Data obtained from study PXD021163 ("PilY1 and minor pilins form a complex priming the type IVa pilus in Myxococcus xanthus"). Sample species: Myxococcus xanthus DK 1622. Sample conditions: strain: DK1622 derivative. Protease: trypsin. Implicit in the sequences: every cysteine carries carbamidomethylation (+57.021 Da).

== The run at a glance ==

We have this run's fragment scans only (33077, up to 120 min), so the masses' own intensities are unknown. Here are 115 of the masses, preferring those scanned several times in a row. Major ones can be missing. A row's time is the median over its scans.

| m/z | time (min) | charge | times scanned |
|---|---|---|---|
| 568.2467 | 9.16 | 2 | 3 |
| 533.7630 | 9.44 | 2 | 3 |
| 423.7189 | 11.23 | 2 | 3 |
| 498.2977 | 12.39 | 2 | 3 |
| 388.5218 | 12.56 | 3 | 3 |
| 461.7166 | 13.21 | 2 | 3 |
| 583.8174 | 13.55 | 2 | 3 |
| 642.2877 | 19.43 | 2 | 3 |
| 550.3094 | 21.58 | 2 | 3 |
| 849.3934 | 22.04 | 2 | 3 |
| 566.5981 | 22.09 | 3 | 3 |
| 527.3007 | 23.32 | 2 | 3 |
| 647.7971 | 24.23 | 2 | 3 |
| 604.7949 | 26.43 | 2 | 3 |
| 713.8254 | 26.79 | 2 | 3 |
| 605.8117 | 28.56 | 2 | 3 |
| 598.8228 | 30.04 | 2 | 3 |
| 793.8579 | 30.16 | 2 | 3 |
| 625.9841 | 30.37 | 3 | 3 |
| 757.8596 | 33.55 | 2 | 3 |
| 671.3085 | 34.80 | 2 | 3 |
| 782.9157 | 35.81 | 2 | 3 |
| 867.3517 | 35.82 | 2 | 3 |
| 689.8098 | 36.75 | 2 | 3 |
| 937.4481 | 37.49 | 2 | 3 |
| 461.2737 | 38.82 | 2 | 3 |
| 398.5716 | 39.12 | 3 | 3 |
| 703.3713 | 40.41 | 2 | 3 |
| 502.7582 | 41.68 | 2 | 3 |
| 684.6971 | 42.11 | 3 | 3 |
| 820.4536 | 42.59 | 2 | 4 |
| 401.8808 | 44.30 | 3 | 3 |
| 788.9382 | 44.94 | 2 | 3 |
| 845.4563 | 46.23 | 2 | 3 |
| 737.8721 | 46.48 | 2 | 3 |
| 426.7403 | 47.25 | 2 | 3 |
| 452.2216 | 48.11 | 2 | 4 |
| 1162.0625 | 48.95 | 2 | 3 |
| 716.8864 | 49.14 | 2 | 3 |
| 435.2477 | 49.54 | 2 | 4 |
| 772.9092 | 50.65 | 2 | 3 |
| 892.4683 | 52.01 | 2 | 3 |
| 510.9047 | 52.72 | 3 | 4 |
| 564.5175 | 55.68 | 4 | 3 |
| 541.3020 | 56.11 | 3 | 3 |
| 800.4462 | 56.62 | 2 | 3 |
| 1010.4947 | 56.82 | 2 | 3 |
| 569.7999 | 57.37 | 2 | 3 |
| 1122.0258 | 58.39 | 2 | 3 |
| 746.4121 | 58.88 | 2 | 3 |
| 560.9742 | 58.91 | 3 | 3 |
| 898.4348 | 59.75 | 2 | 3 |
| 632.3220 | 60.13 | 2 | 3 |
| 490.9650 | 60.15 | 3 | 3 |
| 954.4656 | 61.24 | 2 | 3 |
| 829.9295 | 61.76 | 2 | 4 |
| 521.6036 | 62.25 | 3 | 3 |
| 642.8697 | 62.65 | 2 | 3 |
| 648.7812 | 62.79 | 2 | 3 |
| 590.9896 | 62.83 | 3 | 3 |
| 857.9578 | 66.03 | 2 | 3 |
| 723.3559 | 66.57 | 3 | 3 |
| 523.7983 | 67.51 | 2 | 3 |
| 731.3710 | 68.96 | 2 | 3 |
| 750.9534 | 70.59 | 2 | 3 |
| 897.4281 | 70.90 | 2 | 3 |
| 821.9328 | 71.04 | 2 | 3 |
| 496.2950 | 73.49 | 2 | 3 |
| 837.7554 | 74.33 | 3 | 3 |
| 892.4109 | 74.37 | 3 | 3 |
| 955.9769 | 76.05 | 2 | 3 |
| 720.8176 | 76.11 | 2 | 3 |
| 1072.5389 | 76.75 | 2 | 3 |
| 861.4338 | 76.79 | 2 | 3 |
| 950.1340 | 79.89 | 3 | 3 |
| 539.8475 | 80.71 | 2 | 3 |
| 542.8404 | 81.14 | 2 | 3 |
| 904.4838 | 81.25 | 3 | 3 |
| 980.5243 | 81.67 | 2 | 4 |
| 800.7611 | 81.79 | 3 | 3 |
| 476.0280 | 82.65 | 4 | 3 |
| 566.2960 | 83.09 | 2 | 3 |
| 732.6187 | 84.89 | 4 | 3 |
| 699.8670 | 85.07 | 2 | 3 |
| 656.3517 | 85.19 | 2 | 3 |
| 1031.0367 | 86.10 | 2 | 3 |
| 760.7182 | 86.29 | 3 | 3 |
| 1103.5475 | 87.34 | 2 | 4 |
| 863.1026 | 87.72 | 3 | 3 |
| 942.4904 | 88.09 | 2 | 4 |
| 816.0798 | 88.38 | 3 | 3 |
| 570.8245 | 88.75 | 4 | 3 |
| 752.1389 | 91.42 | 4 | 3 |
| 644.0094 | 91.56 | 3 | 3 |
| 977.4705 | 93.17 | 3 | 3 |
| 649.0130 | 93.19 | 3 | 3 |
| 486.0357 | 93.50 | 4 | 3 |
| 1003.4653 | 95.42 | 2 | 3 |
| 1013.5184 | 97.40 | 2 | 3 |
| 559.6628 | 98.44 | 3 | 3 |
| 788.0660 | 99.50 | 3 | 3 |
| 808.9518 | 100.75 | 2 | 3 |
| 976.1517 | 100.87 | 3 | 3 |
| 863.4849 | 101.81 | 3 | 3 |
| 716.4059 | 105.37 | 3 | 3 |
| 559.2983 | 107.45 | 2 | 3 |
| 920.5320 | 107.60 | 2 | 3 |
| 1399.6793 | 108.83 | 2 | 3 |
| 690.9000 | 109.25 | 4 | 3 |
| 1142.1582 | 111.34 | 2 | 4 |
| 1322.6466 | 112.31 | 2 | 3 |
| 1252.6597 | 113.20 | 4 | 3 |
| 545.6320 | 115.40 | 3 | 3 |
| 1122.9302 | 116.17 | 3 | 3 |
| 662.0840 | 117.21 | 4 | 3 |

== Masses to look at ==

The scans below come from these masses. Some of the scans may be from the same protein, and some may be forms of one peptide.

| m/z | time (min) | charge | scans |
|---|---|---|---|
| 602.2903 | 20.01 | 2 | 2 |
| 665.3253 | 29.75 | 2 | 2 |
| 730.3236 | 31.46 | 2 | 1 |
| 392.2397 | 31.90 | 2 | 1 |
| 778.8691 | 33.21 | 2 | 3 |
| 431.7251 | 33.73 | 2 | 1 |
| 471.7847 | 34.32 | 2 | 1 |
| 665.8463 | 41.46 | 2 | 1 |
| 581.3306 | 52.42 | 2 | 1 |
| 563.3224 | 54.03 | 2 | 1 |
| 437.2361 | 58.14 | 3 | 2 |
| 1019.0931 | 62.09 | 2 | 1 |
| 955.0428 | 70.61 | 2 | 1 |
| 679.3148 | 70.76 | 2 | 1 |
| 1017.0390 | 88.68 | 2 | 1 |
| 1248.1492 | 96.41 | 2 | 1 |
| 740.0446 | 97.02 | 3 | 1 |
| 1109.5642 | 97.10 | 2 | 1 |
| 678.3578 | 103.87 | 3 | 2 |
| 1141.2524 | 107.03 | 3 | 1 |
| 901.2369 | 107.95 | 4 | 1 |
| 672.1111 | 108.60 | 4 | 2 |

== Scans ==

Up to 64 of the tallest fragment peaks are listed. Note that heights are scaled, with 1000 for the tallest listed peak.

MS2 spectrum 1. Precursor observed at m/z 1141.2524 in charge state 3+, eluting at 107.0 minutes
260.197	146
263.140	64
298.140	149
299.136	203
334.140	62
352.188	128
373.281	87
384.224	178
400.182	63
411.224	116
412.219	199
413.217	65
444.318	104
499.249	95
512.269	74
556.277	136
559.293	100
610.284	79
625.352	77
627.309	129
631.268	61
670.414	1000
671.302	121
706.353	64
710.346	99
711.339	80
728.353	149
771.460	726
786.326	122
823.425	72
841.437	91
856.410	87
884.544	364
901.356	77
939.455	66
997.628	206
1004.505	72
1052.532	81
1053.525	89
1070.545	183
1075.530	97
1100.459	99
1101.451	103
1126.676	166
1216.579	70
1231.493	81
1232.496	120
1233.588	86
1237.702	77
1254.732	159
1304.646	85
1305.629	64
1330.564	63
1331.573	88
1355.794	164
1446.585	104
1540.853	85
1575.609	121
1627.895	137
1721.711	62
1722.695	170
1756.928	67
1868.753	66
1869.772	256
Peak annotations: [(260.20, "y2 +LK"), (373.28, "y3 +I"), (444.32, "y4 +A"), (670.41, "y6 +PE"), (771.46, "y7 +T"), (884.54, "y8 +L"), (997.63, "y9 +L"), (1126.68, "y10 +E"), (1254.73, "y11 +Q"), (1355.79, "y12 +T"), (1540.85, "y14 +GQ"), (1627.90, "y15 +S"), (1756.93, "y16 +E"), (728.35, "b7"), (856.41, "b8 +Q"), (1070.55, "b10 +TL"), (1304.65, "b12 +YA"), (1237.70, "y11-NH3"), (710.35, "b7-H2O"), (711.34, "b7-NH3"), (939.46, "b9-H2O"), (1052.53, "b10-H2O"), (1053.53, "b10-NH3"), (1216.58, "b11-NH3"), (298.14, "int PEA"), (334.14, "int AFD"), (400.18, "int PTSN"), (411.22, "int PEAI"), (499.25, "int PTSNV"), (627.31, "int PTSNVQ")]
Ranking: {"TQPTSNVQTLYAFDVESGQTQELLTPEAILK": "very high"}
Probable second peptide in the scan: SPNIFFEDVMAQDDDFFDK, 2+, precursor 1140.50. Ions: b3 299.14, b4 412.22, y4 556.28, y5 671.30, b6 706.35, y6 786.33, y7 901.36, y9 1100.46, y10 1231.49, y11 1330.56

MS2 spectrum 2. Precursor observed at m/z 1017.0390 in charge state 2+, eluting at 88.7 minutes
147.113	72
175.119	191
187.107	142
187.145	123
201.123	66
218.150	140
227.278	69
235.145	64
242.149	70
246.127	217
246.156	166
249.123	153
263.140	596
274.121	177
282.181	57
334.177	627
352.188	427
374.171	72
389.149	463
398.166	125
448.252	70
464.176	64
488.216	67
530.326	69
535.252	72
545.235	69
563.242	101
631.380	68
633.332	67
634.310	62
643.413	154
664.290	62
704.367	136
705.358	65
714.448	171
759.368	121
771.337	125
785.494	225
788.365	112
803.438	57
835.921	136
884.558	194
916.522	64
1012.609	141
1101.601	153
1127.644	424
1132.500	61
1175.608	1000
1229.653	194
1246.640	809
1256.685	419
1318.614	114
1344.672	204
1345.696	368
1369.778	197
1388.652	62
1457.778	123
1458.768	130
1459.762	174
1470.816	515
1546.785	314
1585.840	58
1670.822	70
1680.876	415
Peak annotations: [(147.11, "y1 +K"), (218.15, "y2 +A"), (530.33, "y5 +QAL"), (643.41, "y6 +L"), (714.45, "y7 +A"), (785.49, "y8 +A"), (884.56, "y9 +V"), (1012.61, "y10 +Q"), (1127.64, "y11 +D"), (1256.69, "y12 +E"), (1369.78, "y13 +L"), (1470.82, "y14 +T"), (464.18, "b5"), (563.24, "b6 +V"), (664.29, "b7 +T"), (201.12, "y2-NH3"), (389.15, "b4-H2O"), (545.24, "b6-H2O"), (759.37, "b8-H2O"), (535.25, "a6"), (242.15, "int VAA")]
Ranking: {"GDFSGVTLEDQVAALQALAK": "high"}

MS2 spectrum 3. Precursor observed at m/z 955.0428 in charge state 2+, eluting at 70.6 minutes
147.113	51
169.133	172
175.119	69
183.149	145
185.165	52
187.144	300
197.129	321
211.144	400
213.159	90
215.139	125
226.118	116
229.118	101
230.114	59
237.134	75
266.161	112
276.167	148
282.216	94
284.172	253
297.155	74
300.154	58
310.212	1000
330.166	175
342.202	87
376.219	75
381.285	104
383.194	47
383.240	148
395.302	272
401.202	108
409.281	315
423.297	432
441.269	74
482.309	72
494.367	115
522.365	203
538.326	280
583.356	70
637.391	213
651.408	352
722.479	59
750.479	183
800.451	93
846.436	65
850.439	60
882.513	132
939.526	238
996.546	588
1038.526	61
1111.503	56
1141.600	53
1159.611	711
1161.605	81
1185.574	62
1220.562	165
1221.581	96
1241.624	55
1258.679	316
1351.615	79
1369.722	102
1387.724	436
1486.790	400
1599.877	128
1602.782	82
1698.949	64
Peak annotations: [(147.11, "y1 +K"), (284.17, "y2 +H"), (383.24, "y3 +V"), (482.31, "y4 +V"), (583.36, "y5 +T"), (939.53, "y9"), (996.55, "y10 +G"), (1159.61, "y11 +Y"), (1258.68, "y12 +V"), (1387.72, "y13 +E"), (1486.79, "y14 +V"), (1599.88, "y15 +I"), (1698.95, "y16 +V"), (211.14, "b2 +LP"), (310.21, "b3 +V"), (423.30, "b4 +I"), (522.37, "b5 +V"), (651.41, "b6 +E"), (750.48, "b7 +V"), (266.16, "y2-H2O"), (1141.60, "y11-H2O"), (1369.72, "y13-H2O"), (183.15, "a2"), (282.22, "a3"), (395.30, "a4"), (494.37, "a5"), (722.48, "a7"), (169.13, "int PV-CO"), (185.17, "int VI-CO"), (197.13, "int PV"), (213.16, "int VI"), (229.12, "int VE"), (237.13, "int VH"), (300.15, "int PTT"), (342.20, "int IVE"), (401.20, "int PTTT"), (409.28, "int PVIV"), (441.27, "int VIVE"), (538.33, "int PVIVE"), (637.39, "int PVIVEV")]
Ranking: {"LPVIVEVYGGPTTTVVHK": "very high"}

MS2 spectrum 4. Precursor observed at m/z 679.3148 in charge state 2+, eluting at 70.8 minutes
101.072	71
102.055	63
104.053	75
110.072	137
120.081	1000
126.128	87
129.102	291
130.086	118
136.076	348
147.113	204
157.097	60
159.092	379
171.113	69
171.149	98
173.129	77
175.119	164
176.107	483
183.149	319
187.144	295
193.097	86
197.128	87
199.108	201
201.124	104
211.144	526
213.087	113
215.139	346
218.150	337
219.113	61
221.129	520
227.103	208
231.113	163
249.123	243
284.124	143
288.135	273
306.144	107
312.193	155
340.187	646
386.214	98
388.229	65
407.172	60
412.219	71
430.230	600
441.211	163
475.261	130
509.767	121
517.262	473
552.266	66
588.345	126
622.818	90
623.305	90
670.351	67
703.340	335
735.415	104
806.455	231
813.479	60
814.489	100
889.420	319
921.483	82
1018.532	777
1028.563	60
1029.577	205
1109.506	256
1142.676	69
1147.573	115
Peak annotations: [(147.11, "y1 +K"), (218.15, "y2 +A"), (430.23, "y4 +PD"), (517.26, "y5 +S"), (703.34, "y6 +W"), (889.42, "y7 +W"), (1109.51, "y9 +GY"), (249.12, "b2 +FT"), (306.14, "b3 +G"), (129.10, "y1-H2O"), (130.09, "y1-NH3"), (201.12, "y2-NH3"), (412.22, "y4-H2O"), (231.11, "b2-H2O"), (288.14, "b3-H2O"), (221.13, "a2"), (213.09, "int PD"), (284.12, "int PDA"), (407.17, "int GYW"), (120.08, "imm. F"), (136.08, "imm. Y"), (159.09, "imm. W")]
Ranking: {"FTGYWWSPDAK": "very high"}

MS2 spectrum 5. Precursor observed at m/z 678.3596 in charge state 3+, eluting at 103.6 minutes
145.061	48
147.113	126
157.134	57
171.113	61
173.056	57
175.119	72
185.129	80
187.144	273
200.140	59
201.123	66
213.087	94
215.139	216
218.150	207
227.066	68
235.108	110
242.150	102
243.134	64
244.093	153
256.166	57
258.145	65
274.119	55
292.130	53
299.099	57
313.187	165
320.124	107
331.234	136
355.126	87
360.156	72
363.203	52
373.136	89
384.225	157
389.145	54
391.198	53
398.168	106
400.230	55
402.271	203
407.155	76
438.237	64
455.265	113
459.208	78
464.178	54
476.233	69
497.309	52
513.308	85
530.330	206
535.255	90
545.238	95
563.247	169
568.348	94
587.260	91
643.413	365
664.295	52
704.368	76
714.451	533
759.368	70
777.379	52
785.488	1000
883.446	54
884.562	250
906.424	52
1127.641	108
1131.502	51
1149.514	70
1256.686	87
Same neutral mass as scan 2, at another charge, but 15 min later. Recurring here: that scan's y2, y5, y6, y7, y8, y9, y11 and y12.
Peak annotations: [(147.11, "y1 +K"), (218.15, "y2 +A"), (331.23, "y3 +L"), (402.27, "y4 +A"), (530.33, "y5 +Q"), (643.41, "y6 +L"), (714.45, "y7 +A"), (785.49, "y8 +A"), (884.56, "y9 +V"), (1127.64, "y11 +DQ"), (1256.69, "y12 +E"), (173.06, "b2 +GD"), (320.12, "b3 +F"), (407.16, "b4 +S"), (464.18, "b5 +G"), (563.25, "b6 +V"), (664.30, "b7 +T"), (777.38, "b8 +L"), (906.42, "b9 +E"), (1149.51, "b11 +DQ"), (200.14, "y2-H2O"), (201.12, "y2-NH3"), (513.31, "y5-NH3"), (389.15, "b4-H2O"), (545.24, "b6-H2O"), (759.37, "b8-H2O"), (1131.50, "b11-H2O"), (145.06, "a2"), (292.13, "a3"), (535.26, "a6"), (157.13, "int AL-CO"), (171.11, "int VA"), (185.13, "int AL"), (187.14, "int TL-CO"), (215.14, "int TL"), (235.11, "int FS"), (242.15, "int LQ"), (243.13, "int LE"), (244.09, "int DQ"), (256.17, "int AAL"), (258.15, "int GVT"), (313.19, "int ALQ"), (355.13, "int EDQ-H2O"), (373.14, "int EDQ"), (384.23, "int AALQ"), (391.20, "int FSGV"), (459.21, "int TLED")]
Ranking: {"GDFSGVTLEDQVAALQALAK": "very high"}

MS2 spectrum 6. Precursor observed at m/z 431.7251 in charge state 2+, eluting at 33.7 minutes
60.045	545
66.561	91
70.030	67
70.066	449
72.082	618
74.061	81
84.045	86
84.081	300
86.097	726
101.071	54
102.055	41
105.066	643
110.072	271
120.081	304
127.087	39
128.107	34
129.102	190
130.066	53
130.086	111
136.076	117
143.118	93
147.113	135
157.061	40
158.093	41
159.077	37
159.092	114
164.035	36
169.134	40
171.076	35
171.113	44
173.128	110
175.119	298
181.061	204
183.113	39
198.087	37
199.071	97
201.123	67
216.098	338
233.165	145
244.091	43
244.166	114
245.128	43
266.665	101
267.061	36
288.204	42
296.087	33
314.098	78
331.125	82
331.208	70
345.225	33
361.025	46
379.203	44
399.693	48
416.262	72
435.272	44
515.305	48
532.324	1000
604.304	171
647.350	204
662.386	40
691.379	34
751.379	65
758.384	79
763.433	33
Peak annotations: [(175.12, "y1 +R"), (288.20, "y2 +L"), (435.27, "y3 +F"), (532.32, "y4 +P"), (266.67, "y4++"), (647.35, "y5 +D"), (216.10, "b2 +SQ"), (331.13, "b3 +D"), (158.09, "y1-NH3"), (758.38, "y6-NH3"), (379.20, "y6-H2O++"), (198.09, "b2-H2O"), (199.07, "b2-NH3"), (314.10, "b3-NH3"), (60.05, "a1"), (244.09, "int QD"), (245.13, "int PF"), (70.07, "imm. P"), (84.05, "imm. Q-NH3"), (86.10, "imm. L/I"), (101.07, "imm. Q"), (120.08, "imm. F")]
Ranking: {"SQDPFLR": "very high"}

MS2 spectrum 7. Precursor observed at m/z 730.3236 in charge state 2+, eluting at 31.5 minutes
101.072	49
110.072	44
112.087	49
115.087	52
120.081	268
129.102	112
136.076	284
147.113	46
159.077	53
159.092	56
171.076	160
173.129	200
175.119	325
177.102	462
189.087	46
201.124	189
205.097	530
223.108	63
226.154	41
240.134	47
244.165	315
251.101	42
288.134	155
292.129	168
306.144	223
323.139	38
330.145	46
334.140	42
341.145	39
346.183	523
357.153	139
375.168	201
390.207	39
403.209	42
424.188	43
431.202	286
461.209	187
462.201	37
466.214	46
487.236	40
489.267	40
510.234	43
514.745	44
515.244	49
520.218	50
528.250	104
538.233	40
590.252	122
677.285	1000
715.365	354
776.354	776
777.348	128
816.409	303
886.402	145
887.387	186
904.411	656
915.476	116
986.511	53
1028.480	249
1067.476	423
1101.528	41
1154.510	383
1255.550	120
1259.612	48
Peak annotations: [(175.12, "y1 +R"), (346.18, "y3 +GN"), (461.21, "y4 +D"), (590.25, "y5 +E"), (677.29, "y6 +S"), (776.35, "y7 +V"), (904.41, "y8 +Q"), (1067.48, "y9 +Y"), (1154.51, "y10 +S"), (1255.55, "y11 +T"), (205.10, "b2 +GF"), (306.14, "b3 +T"), (330.15, "y6-H2O++"), (886.40, "y8-H2O"), (887.39, "y8-NH3"), (288.13, "b3-H2O"), (375.17, "b4-H2O"), (538.23, "b5-H2O"), (177.10, "a2"), (171.08, "int TS-H2O"), (189.09, "int TS"), (223.11, "int SY-CO"), (251.10, "int SY"), (292.13, "int YQ"), (101.07, "imm. Q"), (112.09, "imm. R-NH3"), (120.08, "imm. F"), (136.08, "imm. Y")]
Ranking: {"GFTSYQVSEDGNR": "very high"}

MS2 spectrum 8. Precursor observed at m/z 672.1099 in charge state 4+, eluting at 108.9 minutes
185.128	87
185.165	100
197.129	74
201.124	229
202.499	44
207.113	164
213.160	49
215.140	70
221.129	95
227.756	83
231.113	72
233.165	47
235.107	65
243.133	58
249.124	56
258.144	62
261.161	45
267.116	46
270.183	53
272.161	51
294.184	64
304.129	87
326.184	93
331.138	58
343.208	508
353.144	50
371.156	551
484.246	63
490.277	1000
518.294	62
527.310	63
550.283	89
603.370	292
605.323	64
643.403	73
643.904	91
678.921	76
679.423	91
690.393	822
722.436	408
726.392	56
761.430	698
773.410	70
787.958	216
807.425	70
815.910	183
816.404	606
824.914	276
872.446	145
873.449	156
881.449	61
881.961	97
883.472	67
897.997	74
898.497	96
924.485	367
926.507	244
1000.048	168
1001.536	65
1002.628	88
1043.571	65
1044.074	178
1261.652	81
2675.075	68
Peak annotations: [(294.18, "y2 +FK"), (197.13, "y3++ +V"), (605.32, "y5 +PD"), (761.43, "y6 +R"), (1002.63, "y8 +LK"), (643.40, "y11++ +LAV"), (678.92, "y12++ +A"), (722.44, "y13++ +S"), (787.96, "y14++ +M"), (898.00, "y16++ +GY"), (926.51, "y17++ +G"), (1000.05, "y18++ +F"), (1043.57, "y19++ +S"), (270.18, "b3 +VGI"), (816.40, "b8-H2O"), (1261.65, "b24-NH3++"), (258.14, "int GIS"), (272.16, "int SAL"), (331.14, "int SGW"), (643.90, "y11++ isotope"), (679.42, "y12++ isotope"), (898.50, "y16++ isotope")]
Ranking: {"VGISGWSFGGYMSALAVLKRPDVFK": "very high"}

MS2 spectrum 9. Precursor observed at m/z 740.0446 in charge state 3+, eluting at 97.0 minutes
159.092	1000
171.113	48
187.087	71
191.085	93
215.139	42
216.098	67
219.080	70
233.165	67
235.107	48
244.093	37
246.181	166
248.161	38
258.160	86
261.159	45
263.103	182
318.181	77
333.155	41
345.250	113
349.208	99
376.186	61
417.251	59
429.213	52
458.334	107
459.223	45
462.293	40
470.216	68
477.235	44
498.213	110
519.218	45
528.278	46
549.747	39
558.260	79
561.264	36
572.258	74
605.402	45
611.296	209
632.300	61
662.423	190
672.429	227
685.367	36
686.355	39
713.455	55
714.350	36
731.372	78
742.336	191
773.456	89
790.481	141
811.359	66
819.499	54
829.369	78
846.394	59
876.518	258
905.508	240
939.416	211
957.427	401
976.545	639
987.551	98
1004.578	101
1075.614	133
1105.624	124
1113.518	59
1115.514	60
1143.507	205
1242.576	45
Peak annotations: [(246.18, "y2 +VK"), (345.25, "y3 +V"), (458.33, "y4 +L"), (605.40, "y5 +F"), (662.42, "y6 +G"), (790.48, "y7 +Q"), (905.51, "y8 +D"), (976.55, "y9 +A"), (1075.61, "y10 +V"), (219.08, "b2 +SM"), (498.21, "b5 +AAH"), (611.30, "b6 +L"), (742.34, "b7 +M"), (829.37, "b8 +S"), (957.43, "b9 +Q"), (1143.51, "b10 +W"), (572.26, "b10++"), (1242.58, "b11 +V"), (773.46, "y7-NH3"), (811.36, "b8-H2O"), (939.42, "b9-H2O"), (470.22, "b9-H2O++"), (191.09, "a2"), (1115.51, "a10"), (171.11, "int VA"), (216.10, "int SQ"), (233.17, "int FL-CO"), (244.09, "int DQ"), (261.16, "int FL"), (318.18, "int GFL"), (333.16, "int QGF"), (417.25, "int GFLV"), (159.09, "imm. W")]
Ranking: {"SMAAHLMSQWVADQGFLVVK": "very high"}

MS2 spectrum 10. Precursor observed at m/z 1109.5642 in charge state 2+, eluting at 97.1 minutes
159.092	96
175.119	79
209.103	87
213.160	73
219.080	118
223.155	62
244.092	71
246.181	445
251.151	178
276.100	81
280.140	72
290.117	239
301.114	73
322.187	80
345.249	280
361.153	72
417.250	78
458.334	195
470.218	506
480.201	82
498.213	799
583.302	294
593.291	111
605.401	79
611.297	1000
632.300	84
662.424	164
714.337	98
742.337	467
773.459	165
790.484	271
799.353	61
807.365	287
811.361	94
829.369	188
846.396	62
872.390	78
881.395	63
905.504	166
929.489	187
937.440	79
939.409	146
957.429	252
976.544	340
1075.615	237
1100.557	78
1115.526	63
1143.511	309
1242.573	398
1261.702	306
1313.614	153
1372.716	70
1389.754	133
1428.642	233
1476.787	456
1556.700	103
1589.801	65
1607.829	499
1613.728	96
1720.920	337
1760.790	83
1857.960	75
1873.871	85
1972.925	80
The same neutral mass as scan 9, at another charge and at about the same time. The peaks in common include scan 9's y3, y4, y5, y6, y7, y8, y9 and y10.
Peak annotations: [(246.18, "y2 +VK"), (345.25, "y3 +V"), (458.33, "y4 +L"), (605.40, "y5 +F"), (662.42, "y6 +G"), (790.48, "y7 +Q"), (905.50, "y8 +D"), (976.54, "y9 +A"), (1075.62, "y10 +V"), (1261.70, "y11 +W"), (1389.75, "y12 +Q"), (1476.79, "y13 +S"), (1607.83, "y14 +M"), (1720.92, "y15 +L"), (1857.96, "y16 +H"), (929.49, "y16++"), (219.08, "b2 +SM"), (290.12, "b3 +A"), (361.15, "b4 +A"), (498.21, "b5 +H"), (611.30, "b6 +L"), (742.34, "b7 +M"), (829.37, "b8 +S"), (957.43, "b9 +Q"), (1143.51, "b10 +W"), (1242.57, "b11 +V"), (1313.61, "b12 +A"), (1428.64, "b13 +D"), (1556.70, "b14 +Q"), (1613.73, "b15 +G"), (807.37, "b15++"), (1760.79, "b16 +F"), (1873.87, "b17 +L"), (937.44, "b17++"), (773.46, "y7-NH3"), (1372.72, "y12-NH3"), (480.20, "b5-H2O"), (593.29, "b6-H2O"), (811.36, "b8-H2O"), (872.39, "b16-NH3++"), (470.22, "a5"), (583.30, "a6"), (1100.56, "precursor-H2O++"), (209.10, "int AH"), (213.16, "int LV"), (223.16, "int HL-CO"), (244.09, "int DQ"), (251.15, "int HL"), (280.14, "int AAH"), (301.11, "int DQG"), (322.19, "int AHL"), (417.25, "int GFLV"), (159.09, "imm. W")]
Ranking: {"SMAAHLMSQWVADQGFLVVK": "very high"}

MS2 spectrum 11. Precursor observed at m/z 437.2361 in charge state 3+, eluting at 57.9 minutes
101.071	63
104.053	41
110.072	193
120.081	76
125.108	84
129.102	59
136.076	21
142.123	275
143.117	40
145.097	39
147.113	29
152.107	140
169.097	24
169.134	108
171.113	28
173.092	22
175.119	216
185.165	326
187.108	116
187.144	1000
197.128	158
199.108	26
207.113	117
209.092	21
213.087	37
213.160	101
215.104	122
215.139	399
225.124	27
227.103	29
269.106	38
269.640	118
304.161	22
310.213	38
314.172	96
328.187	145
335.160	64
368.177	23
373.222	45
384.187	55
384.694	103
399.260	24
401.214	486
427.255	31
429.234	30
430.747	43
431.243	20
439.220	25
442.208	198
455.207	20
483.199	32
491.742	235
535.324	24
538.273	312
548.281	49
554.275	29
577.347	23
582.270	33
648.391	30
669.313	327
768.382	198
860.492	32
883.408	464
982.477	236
Peak annotations: [(175.12, "y1 +R"), (304.16, "y2 +E"), (401.21, "y3 +P"), (538.27, "y4 +H"), (269.64, "y4++"), (669.31, "y5 +M"), (335.16, "y5++"), (768.38, "y6 +V"), (384.69, "y6++"), (883.41, "y7 +D"), (442.21, "y7++"), (982.48, "y8 +V"), (491.74, "y8++"), (548.28, "y9++ +I"), (215.14, "b2 +LT"), (384.19, "y3-NH3"), (197.13, "b2-H2O"), (310.21, "b3-H2O"), (187.14, "a2"), (185.17, "int IV-CO"), (187.11, "int VD-CO"), (199.11, "int PE-CO"), (209.09, "int PE-H2O"), (213.16, "int IV"), (215.10, "int VD"), (227.10, "int PE"), (269.11, "int MH"), (314.17, "int VDV"), (328.19, "int IVD"), (368.18, "int VMH"), (427.26, "int IVDV"), (429.23, "int TIVD"), (483.20, "int DVMH"), (104.05, "imm. M"), (110.07, "imm. H")]
Ranking: {"LTIVDVMHPER": "very high"}

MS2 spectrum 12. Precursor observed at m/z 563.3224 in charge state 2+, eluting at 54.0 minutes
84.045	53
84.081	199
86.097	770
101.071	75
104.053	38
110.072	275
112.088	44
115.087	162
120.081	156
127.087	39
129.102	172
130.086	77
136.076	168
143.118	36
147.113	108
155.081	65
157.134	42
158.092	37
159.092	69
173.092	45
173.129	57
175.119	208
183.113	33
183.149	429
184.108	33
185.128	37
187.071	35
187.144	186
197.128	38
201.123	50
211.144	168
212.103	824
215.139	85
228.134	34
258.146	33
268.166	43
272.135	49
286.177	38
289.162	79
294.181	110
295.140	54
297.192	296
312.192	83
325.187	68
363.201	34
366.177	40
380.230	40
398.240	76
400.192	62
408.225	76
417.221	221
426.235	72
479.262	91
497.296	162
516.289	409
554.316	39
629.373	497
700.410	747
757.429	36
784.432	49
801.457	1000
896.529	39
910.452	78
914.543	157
Peak annotations: [(175.12, "y1 +R"), (289.16, "y2 +N"), (417.22, "y3 +Q"), (516.29, "y4 +V"), (629.37, "y5 +L"), (700.41, "y6 +A"), (801.46, "y7 +T"), (914.54, "y8 +L"), (212.10, "b3 +GGP"), (325.19, "b4 +L"), (426.24, "b5 +T"), (158.09, "y1-NH3"), (272.14, "y2-NH3"), (400.19, "y3-NH3"), (784.43, "y7-NH3"), (896.53, "y8-H2O"), (497.30, "y9-H2O++"), (408.23, "b5-H2O"), (479.26, "b6-H2O"), (184.11, "a3"), (297.19, "a4"), (398.24, "a5"), (554.32, "precursor-H2O++"), (127.09, "int GP-CO"), (155.08, "int GP"), (157.13, "int AL-CO"), (173.09, "int TA"), (183.15, "int PL-CO"), (185.13, "int AL"), (187.14, "int LT-CO"), (197.13, "int LT-H2O"), (211.14, "int PL"), (215.14, "int LT"), (228.13, "int VQ"), (268.17, "int GPL"), (286.18, "int LTA"), (294.18, "int PLT-H2O"), (312.19, "int PLT"), (84.05, "imm. Q-NH3"), (86.10, "imm. L/I"), (101.07, "imm. Q"), (112.09, "imm. R-NH3")]
Ranking: {"GGPLTALVQNR": "very high"}

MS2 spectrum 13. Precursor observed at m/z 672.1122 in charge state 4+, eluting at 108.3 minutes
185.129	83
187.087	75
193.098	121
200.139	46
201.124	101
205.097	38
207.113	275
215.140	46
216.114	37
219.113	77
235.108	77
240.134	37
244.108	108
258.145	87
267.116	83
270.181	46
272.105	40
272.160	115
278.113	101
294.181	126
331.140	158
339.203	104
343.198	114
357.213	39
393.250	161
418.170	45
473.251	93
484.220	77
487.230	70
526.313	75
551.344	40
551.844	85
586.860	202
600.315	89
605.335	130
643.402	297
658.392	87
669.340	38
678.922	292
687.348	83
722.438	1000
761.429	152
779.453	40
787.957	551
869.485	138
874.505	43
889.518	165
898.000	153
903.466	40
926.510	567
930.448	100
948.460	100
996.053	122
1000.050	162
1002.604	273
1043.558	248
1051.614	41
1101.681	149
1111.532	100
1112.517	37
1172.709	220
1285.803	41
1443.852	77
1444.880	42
The same precursor as scan 8. Recurring here: scan 8's y11++, y12++, y13++, y14++, y16++, y17++, y18++ and y19++.
Peak annotations: [(294.18, "y2 +FK"), (393.25, "y3 +V"), (605.34, "y5 +PD"), (761.43, "y6 +R"), (889.52, "y7 +K"), (1002.60, "y8 +L"), (1101.68, "y9 +V"), (551.34, "y9++"), (1172.71, "y10 +A"), (586.86, "y10++"), (1285.80, "y11 +L"), (643.40, "y11++"), (678.92, "y12++ +A"), (1443.85, "y13 +S"), (722.44, "y13++"), (787.96, "y14++ +M"), (869.49, "y15++ +Y"), (898.00, "y16++ +G"), (926.51, "y17++ +G"), (1000.05, "y18++ +F"), (1043.56, "y19++ +S"), (270.18, "b3 +VGI"), (357.21, "b4 +S"), (600.32, "b6 +GW"), (687.35, "b7 +S"), (948.46, "b10 +FGG"), (1111.53, "b11 +Y"), (779.45, "y14-NH3++"), (339.20, "b4-H2O"), (669.34, "b7-H2O"), (930.45, "b10-H2O"), (185.13, "int AL"), (201.12, "int IS"), (205.10, "int FG"), (207.11, "int SF-CO"), (216.11, "int GW-CO"), (235.11, "int SF"), (240.13, "int GIS-H2O"), (244.11, "int GW"), (258.15, "int GIS"), (272.16, "int SAL"), (278.11, "int GGY"), (331.14, "int SGW"), (343.20, "int SALA"), (418.17, "int SGWS")]
Ranking: {"VGISGWSFGGYMSALAVLKRPDVFK": "very high"}

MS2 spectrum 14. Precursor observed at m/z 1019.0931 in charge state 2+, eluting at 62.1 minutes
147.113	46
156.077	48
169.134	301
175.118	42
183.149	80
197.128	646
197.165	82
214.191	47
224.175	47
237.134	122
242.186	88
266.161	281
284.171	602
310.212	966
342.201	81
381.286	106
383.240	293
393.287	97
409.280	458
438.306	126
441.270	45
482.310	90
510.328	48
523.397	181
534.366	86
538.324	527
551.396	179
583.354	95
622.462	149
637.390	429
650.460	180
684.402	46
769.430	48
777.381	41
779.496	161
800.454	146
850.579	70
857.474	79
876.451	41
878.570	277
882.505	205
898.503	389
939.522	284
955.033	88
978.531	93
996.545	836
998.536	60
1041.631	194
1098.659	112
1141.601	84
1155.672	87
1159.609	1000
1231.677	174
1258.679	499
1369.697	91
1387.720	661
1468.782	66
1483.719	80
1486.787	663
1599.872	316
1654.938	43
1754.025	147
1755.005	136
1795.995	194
Against scan 3, the neutral mass is about 128.10 Da heavier. The peaks in common include scan 3's y5, y9, y10, y11, y12, y13, y14 and y15. Moved by the same mass: scan 3's b3 to 438.31 (b4 here), b4 to 551.40 (b5 here), b5 to 650.46 (b6 here), b6 to 779.50 (b7 here), b7 to 878.57 (b8 here).
Peak annotations: [(147.11, "y1 +K"), (284.17, "y2 +H"), (383.24, "y3 +V"), (482.31, "y4 +V"), (583.35, "y5 +T"), (684.40, "y6 +T"), (882.51, "y8 +PT"), (939.52, "y9 +G"), (996.55, "y10 +G"), (1159.61, "y11 +Y"), (1258.68, "y12 +V"), (1387.72, "y13 +E"), (1486.79, "y14 +V"), (1599.87, "y15 +I"), (1796.00, "y17 +PV"), (898.50, "y17++"), (955.03, "y18++ +L"), (242.19, "b2 +KL"), (438.31, "b4 +PV"), (551.40, "b5 +I"), (650.46, "b6 +V"), (779.50, "b7 +E"), (878.57, "b8 +V"), (1041.63, "b9 +Y"), (1098.66, "b10 +G"), (1155.67, "b11 +G"), (1654.94, "b16"), (1754.03, "b17 +V"), (266.16, "y2-H2O"), (978.53, "y10-H2O"), (1141.60, "y11-H2O"), (1369.70, "y13-H2O"), (1468.78, "y14-H2O"), (224.18, "b2-H2O"), (534.37, "b5-NH3"), (769.43, "b15-H2O++"), (214.19, "a2"), (523.40, "a5"), (622.46, "a6"), (850.58, "a8"), (169.13, "int PV-CO"), (197.13, "int PV"), (237.13, "int VH"), (310.21, "int LPV"), (342.20, "int IVE"), (409.28, "int PVIV"), (441.27, "int VIVE"), (538.32, "int PVIVE"), (637.39, "int PVIVEV")]
Ranking: {"KLPVIVEVYGGPTTTVVHK": "very high"}

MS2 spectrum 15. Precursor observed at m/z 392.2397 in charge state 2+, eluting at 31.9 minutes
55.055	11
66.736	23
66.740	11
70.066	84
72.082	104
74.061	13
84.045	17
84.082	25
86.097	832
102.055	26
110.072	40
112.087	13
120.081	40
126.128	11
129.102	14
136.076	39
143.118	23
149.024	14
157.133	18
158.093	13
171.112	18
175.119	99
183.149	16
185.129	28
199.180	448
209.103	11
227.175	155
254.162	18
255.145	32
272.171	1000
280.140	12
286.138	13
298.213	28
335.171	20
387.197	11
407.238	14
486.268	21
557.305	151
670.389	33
Peak annotations: [(175.12, "y1 +R"), (272.17, "y2 +P"), (387.20, "y3 +D"), (486.27, "y4 +V"), (557.31, "y5 +A"), (670.39, "y6 +L"), (227.18, "b2 +LL"), (298.21, "b3 +A"), (158.09, "y1-NH3"), (254.16, "y2-H2O"), (255.15, "y2-NH3"), (199.18, "a2"), (143.12, "int AV-CO"), (157.13, "int LA-CO"), (171.11, "int AV"), (185.13, "int LA"), (286.14, "int AVD"), (70.07, "imm. P"), (72.08, "imm. V"), (86.10, "imm. L/I"), (112.09, "imm. R-NH3")]
Ranking: {"LLAVDPR": "very high"}

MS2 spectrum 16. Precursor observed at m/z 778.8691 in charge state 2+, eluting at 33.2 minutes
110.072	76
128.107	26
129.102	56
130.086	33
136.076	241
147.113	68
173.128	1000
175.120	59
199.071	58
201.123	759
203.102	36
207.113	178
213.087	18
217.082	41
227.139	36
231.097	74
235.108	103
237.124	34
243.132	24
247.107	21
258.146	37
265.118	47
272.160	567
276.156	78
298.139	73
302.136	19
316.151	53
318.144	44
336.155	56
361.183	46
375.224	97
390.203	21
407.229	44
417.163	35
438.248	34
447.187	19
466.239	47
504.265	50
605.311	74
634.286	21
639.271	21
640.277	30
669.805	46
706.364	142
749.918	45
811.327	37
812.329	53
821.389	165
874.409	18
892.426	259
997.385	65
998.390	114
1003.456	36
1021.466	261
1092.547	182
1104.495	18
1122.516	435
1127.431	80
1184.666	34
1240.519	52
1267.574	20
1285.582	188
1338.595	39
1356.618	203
Peak annotations: [(147.11, "y1 +K"), (276.16, "y2 +E"), (375.22, "y3 +V"), (504.27, "y4 +E"), (605.31, "y5 +T"), (706.36, "y6 +T"), (821.39, "y7 +D"), (892.43, "y8 +A"), (1021.47, "y9 +E"), (1122.52, "y10 +T"), (1285.58, "y11 +Y"), (1356.62, "y12 +A"), (201.12, "b2 +SI"), (272.16, "b3 +A"), (129.10, "y1-H2O"), (130.09, "y1-NH3"), (258.15, "y2-H2O"), (874.41, "y8-H2O"), (1003.46, "y9-H2O"), (1104.50, "y10-H2O"), (1267.57, "y11-H2O"), (634.29, "y11-H2O++"), (1338.60, "y12-H2O"), (669.81, "y12-H2O++"), (173.13, "a2"), (199.07, "int DT-H2O"), (203.10, "int TT"), (207.11, "int AY-CO"), (213.09, "int TE-H2O"), (217.08, "int DT"), (231.10, "int TE"), (235.11, "int AY"), (237.12, "int YT-CO"), (247.11, "int YT-H2O"), (265.12, "int YT"), (302.14, "int TEA"), (318.14, "int AYT-H2O"), (336.16, "int AYT"), (417.16, "int TEAD"), (136.08, "imm. Y")]
Ranking: {"SIAYTEADTTEVEK": "very high"}

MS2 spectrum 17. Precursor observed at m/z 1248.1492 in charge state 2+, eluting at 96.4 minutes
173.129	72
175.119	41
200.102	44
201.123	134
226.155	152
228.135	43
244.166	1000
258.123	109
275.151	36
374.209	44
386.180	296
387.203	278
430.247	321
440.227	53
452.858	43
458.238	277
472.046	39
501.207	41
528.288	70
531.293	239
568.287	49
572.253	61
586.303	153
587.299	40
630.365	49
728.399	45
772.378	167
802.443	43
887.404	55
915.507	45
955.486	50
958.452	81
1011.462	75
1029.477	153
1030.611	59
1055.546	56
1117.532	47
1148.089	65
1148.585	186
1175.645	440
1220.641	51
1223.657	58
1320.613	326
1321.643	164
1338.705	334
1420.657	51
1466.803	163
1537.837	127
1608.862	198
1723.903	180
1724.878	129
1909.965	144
Peak annotations: [(244.17, "y2 +PK"), (430.25, "y3 +W"), (531.29, "y4 +T"), (630.37, "y5 +V"), (802.44, "y7 +AT"), (1175.65, "y10 +PYL"), (1338.71, "y11 +Y"), (1466.80, "y12 +K"), (1537.84, "y13 +A"), (1608.86, "y14 +A"), (1723.90, "y15 +D"), (1909.97, "y16 +W"), (955.49, "y16++"), (1148.09, "y19++ +WAQ"), (201.12, "b2 +TV"), (387.20, "b3 +W"), (458.24, "b4 +A"), (586.30, "b5 +Q"), (772.38, "b6 +W"), (887.40, "b7 +D"), (958.45, "b8 +A"), (1029.48, "b9 +A"), (226.16, "y2-H2O"), (440.23, "b4-H2O"), (568.29, "b5-H2O"), (1011.46, "b9-H2O"), (173.13, "a2"), (200.10, "int AQ"), (258.12, "int WA"), (374.21, "int PYL"), (386.18, "int WAQ"), (501.21, "int AQWD")]
Ranking: {"TVWAQWDAAKYPYLATVTWPK": "high"}

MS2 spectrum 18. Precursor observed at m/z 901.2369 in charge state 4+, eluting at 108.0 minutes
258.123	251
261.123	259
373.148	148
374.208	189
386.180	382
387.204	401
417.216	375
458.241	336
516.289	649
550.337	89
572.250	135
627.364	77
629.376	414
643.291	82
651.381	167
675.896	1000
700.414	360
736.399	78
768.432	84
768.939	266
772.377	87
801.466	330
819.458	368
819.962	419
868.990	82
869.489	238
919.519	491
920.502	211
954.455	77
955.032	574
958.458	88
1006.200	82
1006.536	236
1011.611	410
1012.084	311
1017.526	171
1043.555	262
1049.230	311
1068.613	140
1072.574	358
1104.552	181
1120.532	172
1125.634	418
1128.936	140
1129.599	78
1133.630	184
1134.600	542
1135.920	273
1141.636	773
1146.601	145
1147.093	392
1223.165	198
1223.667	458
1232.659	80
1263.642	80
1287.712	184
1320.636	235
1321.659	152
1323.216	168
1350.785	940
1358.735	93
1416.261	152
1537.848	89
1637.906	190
Compared with scan 17, the neutral mass is about 1106.63 Da heavier. Shared peaks include scan 17's b3, b4, b6 and b8. Shifted by that mass: scan 17's y2 to 1350.79 (y13 here), y4 to 1637.91 (y15 here).
Peak annotations: [(417.22, "y3 +QNR"), (516.29, "y4 +V"), (629.38, "y5 +L"), (700.41, "y6 +A"), (801.47, "y7 +T"), (1011.61, "y9 +PL"), (1068.61, "y10 +G"), (1125.63, "y11 +G"), (627.36, "y12++ +K"), (1350.79, "y13 +P"), (675.90, "y13++"), (768.94, "y14++ +W"), (1637.91, "y15 +T"), (819.46, "y15++"), (868.99, "y16++ +V"), (919.52, "y17++ +T"), (955.03, "y18++ +A"), (1141.64, "y21++ +PYL"), (1223.17, "y22++ +Y"), (1006.20, "y27+++"), (1072.57, "y29+++ +AQ"), (1134.60, "y30+++ +W"), (387.20, "b3 +TVW"), (458.24, "b4 +A"), (772.38, "b6 +QW"), (958.46, "b8 +DA"), (1320.64, "b11 +AKY"), (258.12, "int WA"), (261.12, "int YP"), (373.15, "int WDA"), (374.21, "int PYL"), (386.18, "int WAQ"), (550.34, "int PKGGPL"), (819.96, "y15++ isotope"), (1006.54, "y27+++ isotope"), (1223.67, "y22++ isotope")]
Ranking: {"TVWAQWDAAKYPYLATVTWPKGGPLTALVQNR": "high"}

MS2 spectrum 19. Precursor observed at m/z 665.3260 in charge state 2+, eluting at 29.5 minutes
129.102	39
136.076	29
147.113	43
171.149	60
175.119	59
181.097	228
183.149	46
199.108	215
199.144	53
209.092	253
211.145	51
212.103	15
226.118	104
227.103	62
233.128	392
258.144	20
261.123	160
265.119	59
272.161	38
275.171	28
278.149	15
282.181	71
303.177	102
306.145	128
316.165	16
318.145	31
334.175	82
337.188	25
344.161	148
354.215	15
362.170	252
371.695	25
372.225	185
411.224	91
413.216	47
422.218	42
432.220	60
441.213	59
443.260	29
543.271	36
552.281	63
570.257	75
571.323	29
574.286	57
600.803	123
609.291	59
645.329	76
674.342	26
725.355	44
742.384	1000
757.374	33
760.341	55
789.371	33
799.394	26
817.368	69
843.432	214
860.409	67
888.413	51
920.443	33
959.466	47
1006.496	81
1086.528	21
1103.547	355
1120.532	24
Peak annotations: [(175.12, "y1 +R"), (303.18, "y2 +Q"), (432.22, "y3 +E"), (645.33, "y5 +NV"), (742.38, "y6 +P"), (371.70, "y6++"), (843.43, "y7 +T"), (422.22, "y7++"), (1006.50, "y8 +Y"), (1103.55, "y9 +P"), (552.28, "y9++"), (600.80, "y10++ +P"), (227.10, "b2 +EP"), (725.36, "y6-NH3"), (413.22, "y7-H2O++"), (1086.53, "y9-NH3"), (543.27, "y9-H2O++"), (209.09, "b2-H2O"), (306.15, "b3-H2O"), (570.26, "b5-H2O"), (199.11, "a2"), (212.10, "int PN"), (233.13, "int PY-CO"), (261.12, "int PY"), (265.12, "int YT"), (344.16, "int PYT-H2O"), (362.17, "int PYT"), (136.08, "imm. Y")]
Ranking: {"EPPYTPNVEQR": "very high"}

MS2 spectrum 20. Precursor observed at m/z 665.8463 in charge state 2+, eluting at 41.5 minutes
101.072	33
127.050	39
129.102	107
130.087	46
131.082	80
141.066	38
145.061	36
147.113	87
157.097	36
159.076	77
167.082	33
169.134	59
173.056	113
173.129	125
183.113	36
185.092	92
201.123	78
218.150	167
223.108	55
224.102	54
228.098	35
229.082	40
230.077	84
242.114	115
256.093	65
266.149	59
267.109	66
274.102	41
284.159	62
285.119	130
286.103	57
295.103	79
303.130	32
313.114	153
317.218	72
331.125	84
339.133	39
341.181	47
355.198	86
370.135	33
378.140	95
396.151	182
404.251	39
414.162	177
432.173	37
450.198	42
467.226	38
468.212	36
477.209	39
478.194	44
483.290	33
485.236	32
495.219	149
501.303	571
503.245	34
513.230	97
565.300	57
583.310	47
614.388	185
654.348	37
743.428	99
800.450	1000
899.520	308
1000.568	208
Peak annotations: [(147.11, "y1 +K"), (218.15, "y2 +A"), (317.22, "y3 +V"), (404.25, "y4 +S"), (501.30, "y5 +P"), (614.39, "y6 +L"), (743.43, "y7 +E"), (800.45, "y8 +G"), (899.52, "y9 +V"), (1000.57, "y10 +T"), (173.06, "b2 +GD"), (230.08, "b3 +G"), (331.13, "b4 +T"), (432.17, "b5 +T"), (129.10, "y1-H2O"), (130.09, "y1-NH3"), (201.12, "y2-NH3"), (483.29, "y5-H2O"), (313.11, "b4-H2O"), (414.16, "b5-H2O"), (513.23, "b6-H2O"), (145.06, "a2"), (303.13, "a4"), (131.08, "int GT-CO"), (141.07, "int GT-H2O"), (157.10, "int VG"), (159.08, "int GT"), (167.08, "int PS-H2O"), (185.09, "int PS"), (256.09, "int DGT-H2O"), (266.15, "int PSV-H2O"), (274.10, "int DGT"), (284.16, "int PSV"), (355.20, "int PSVA")]
Ranking: {"GDGTTVGELPSVAK": "very high"}

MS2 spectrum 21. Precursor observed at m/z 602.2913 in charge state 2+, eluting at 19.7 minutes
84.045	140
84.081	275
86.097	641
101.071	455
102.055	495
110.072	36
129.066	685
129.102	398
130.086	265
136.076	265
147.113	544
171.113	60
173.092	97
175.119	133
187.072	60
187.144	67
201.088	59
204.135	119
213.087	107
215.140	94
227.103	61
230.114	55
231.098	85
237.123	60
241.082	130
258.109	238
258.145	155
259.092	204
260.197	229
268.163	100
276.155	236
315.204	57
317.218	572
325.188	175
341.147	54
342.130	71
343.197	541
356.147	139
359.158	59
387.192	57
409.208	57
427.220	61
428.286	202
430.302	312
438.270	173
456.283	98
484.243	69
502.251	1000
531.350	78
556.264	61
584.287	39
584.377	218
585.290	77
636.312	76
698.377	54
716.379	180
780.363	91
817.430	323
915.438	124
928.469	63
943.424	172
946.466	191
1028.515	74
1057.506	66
Peak annotations: [(147.11, "y1 +K"), (276.16, "y2 +E"), (502.25, "y4 +PE"), (716.38, "y6 +LT"), (817.43, "y7 +T"), (946.47, "y8 +E"), (129.07, "b2 +GA"), (258.11, "b3 +E"), (129.10, "y1-H2O"), (130.09, "y1-NH3"), (258.15, "y2-H2O"), (484.24, "y4-H2O"), (585.29, "y5-H2O"), (698.38, "y6-H2O"), (928.47, "y8-H2O"), (1057.51, "y9-H2O"), (101.07, "a2"), (230.11, "a3"), (173.09, "int AE-CO"), (187.14, "int TL-CO"), (201.09, "int AE"), (213.09, "int ET-H2O"), (215.14, "int TL"), (227.10, "int PE"), (231.10, "int ET"), (241.08, "int EE-H2O"), (259.09, "int EE"), (356.15, "int PEE"), (84.05, "imm. E-H2O"), (84.08, "imm. K-NH3"), (86.10, "imm. L/I"), (102.06, "imm. E")]
Ranking: {"GAEETLTPEEK": "very high"}

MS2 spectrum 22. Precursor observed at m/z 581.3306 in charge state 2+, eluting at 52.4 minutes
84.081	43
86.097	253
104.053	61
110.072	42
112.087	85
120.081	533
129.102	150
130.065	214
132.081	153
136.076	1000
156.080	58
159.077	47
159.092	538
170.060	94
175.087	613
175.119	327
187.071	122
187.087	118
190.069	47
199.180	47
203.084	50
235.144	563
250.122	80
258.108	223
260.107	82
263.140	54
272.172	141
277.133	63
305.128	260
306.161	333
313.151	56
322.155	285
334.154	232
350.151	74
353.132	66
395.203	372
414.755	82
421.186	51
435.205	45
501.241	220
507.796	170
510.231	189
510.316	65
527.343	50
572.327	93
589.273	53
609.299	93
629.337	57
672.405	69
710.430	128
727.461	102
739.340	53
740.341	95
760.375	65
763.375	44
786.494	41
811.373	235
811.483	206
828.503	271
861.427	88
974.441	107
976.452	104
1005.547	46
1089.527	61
Peak annotations: [(175.12, "y1 +R"), (272.17, "y2 +P"), (527.34, "y4 +VR"), (727.46, "y6 +SL"), (828.50, "y7 +T"), (414.76, "y7++"), (507.80, "y8++ +W"), (334.15, "b2 +FW"), (435.21, "b3 +T"), (510.32, "y4-NH3"), (710.43, "y6-NH3"), (811.48, "y7-NH3"), (306.16, "a2"), (572.33, "precursor-H2O++"), (86.10, "imm. L/I"), (112.09, "imm. R-NH3"), (120.08, "imm. F"), (159.09, "imm. W")]
Ranking: {"FWTSLVRPR": "very high"}

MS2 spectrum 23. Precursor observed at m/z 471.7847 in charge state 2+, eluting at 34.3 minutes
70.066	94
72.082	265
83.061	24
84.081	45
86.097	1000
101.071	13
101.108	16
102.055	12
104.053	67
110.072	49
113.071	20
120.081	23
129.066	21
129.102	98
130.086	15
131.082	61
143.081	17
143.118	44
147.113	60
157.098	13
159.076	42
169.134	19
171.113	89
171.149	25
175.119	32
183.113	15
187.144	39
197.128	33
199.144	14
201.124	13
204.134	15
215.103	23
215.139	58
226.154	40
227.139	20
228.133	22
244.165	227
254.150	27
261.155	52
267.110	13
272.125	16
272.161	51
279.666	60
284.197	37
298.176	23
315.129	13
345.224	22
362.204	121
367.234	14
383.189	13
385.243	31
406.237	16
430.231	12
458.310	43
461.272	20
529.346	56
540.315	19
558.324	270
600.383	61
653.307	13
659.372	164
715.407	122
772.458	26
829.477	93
Peak annotations: [(147.11, "y1 +K"), (204.13, "y2 +G"), (261.16, "y3 +G"), (362.20, "y4 +T"), (461.27, "y5 +V"), (558.32, "y6 +P"), (279.67, "y6++"), (659.37, "y7 +T"), (772.46, "y8 +I"), (829.48, "y9 +G"), (171.11, "b2 +LG"), (284.20, "b3 +I"), (385.24, "b4 +T"), (129.10, "y1-H2O"), (130.09, "y1-NH3"), (540.32, "y6-H2O"), (406.24, "y9-H2O++"), (367.23, "b4-H2O"), (143.12, "a2"), (131.08, "int TG-CO"), (159.08, "int TG"), (169.13, "int PV-CO"), (183.11, "int VT-H2O"), (187.14, "int IT-CO"), (197.13, "int PV"), (201.12, "int VT"), (215.14, "int IT"), (254.15, "int GIT-H2O"), (272.16, "int GIT"), (298.18, "int TPV"), (70.07, "imm. P"), (72.08, "imm. V"), (84.08, "imm. K-NH3"), (86.10, "imm. L/I"), (101.11, "imm. K")]
Ranking: {"LGITPVTGGK": "very high"}

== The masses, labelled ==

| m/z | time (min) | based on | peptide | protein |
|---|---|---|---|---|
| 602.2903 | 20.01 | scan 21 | GAEETLTPEEK | Peptidase, S9B (Dipeptidyl peptidase IV) subfamily (Q1CZK0) |
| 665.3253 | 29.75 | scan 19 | EPPYTPNVEQR | Peptidase, S9B (Dipeptidyl peptidase IV) subfamily (Q1CZK0) |
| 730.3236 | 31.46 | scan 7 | GFTSYQVSEDGNR | Peptidase, S9B (Dipeptidyl peptidase IV) subfamily (Q1CZK0) |
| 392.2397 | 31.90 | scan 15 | LLAVDPR | Peptidase, S9B (Dipeptidyl peptidase IV) subfamily (Q1CZK0) |
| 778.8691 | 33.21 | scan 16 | SIAYTEADTTEVEK | Peptidase, S9B (Dipeptidyl peptidase IV) subfamily (Q1CZK0) |
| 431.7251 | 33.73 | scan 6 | SQDPFLR | Peptidase, S9B (Dipeptidyl peptidase IV) subfamily (Q1CZK0) |
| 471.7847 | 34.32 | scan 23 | LGITPVTGGK | Peptidase, S9B (Dipeptidyl peptidase IV) subfamily (Q1CZK0) |
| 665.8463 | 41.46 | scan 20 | GDGTTVGELPSVAK | Peptidase, S9B (Dipeptidyl peptidase IV) subfamily (Q1CZK0) |
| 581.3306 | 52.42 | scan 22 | FWTSLVRPR | Peptidase, S9B (Dipeptidyl peptidase IV) subfamily (Q1CZK0) |
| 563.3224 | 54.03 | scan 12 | GGPLTALVQNR | Peptidase, S9B (Dipeptidyl peptidase IV) subfamily (Q1CZK0) |
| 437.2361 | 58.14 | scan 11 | LTIVDVMHPER | Peptidase, S9B (Dipeptidyl peptidase IV) subfamily (Q1CZK0) |
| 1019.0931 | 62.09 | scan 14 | KLPVIVEVYGGPTTTVVHK | Peptidase, S9B (Dipeptidyl peptidase IV) subfamily (Q1CZK0) |
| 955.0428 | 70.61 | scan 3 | LPVIVEVYGGPTTTVVHK | Peptidase, S9B (Dipeptidyl peptidase IV) subfamily (Q1CZK0) |
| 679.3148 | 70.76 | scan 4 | FTGYWWSPDAK | Peptidase, S9B (Dipeptidyl peptidase IV) subfamily (Q1CZK0) |
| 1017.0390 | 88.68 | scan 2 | GDFSGVTLEDQVAALQALAK | Peptidase, S9B (Dipeptidyl peptidase IV) subfamily (Q1CZK0) |
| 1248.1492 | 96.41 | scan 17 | TVWAQWDAAKYPYLATVTWPK | Peptidase, S9B (Dipeptidyl peptidase IV) subfamily (Q1CZK0) |
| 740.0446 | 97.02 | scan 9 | SMAAHLMSQWVADQGFLVVK | Peptidase, S9B (Dipeptidyl peptidase IV) subfamily (Q1CZK0) |
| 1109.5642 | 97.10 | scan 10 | SMAAHLMSQWVADQGFLVVK | Peptidase, S9B (Dipeptidyl peptidase IV) subfamily (Q1CZK0) |
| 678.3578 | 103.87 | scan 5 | GDFSGVTLEDQVAALQALAK | Peptidase, S9B (Dipeptidyl peptidase IV) subfamily (Q1CZK0) |
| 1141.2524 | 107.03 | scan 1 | TQPTSNVQTLYAFDVESGQTQELLTPEAILK | Peptidase, S9B (Dipeptidyl peptidase IV) subfamily (Q1CZK0) |
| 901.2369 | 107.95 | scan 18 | TVWAQWDAAKYPYLATVTWPKGGPLTALVQNR | Peptidase, S9B (Dipeptidyl peptidase IV) subfamily (Q1CZK0) |
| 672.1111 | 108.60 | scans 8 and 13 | VGISGWSFGGYMSALAVLKRPDVFK | Peptidase, S9B (Dipeptidyl peptidase IV) subfamily (Q1CZK0) |

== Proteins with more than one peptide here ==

- Scans 1, 2, 3, 4, 5, 6, 7, 8, 9, 10, 11, 12, 13, 14, 15, 16, 17, 18, 19, 20, 21, 22 and 23: 20 peptides of Peptidase, S9B (Dipeptidyl peptidase IV) subfamily (MXAN_6038, Q1CZK0). These scans cover residues 32-38, 68-109, 121-133, 218-253, 272-313, 320-326, 464-488, 495-503, 510-548, 567-586 and 596-620 of its 734 residues.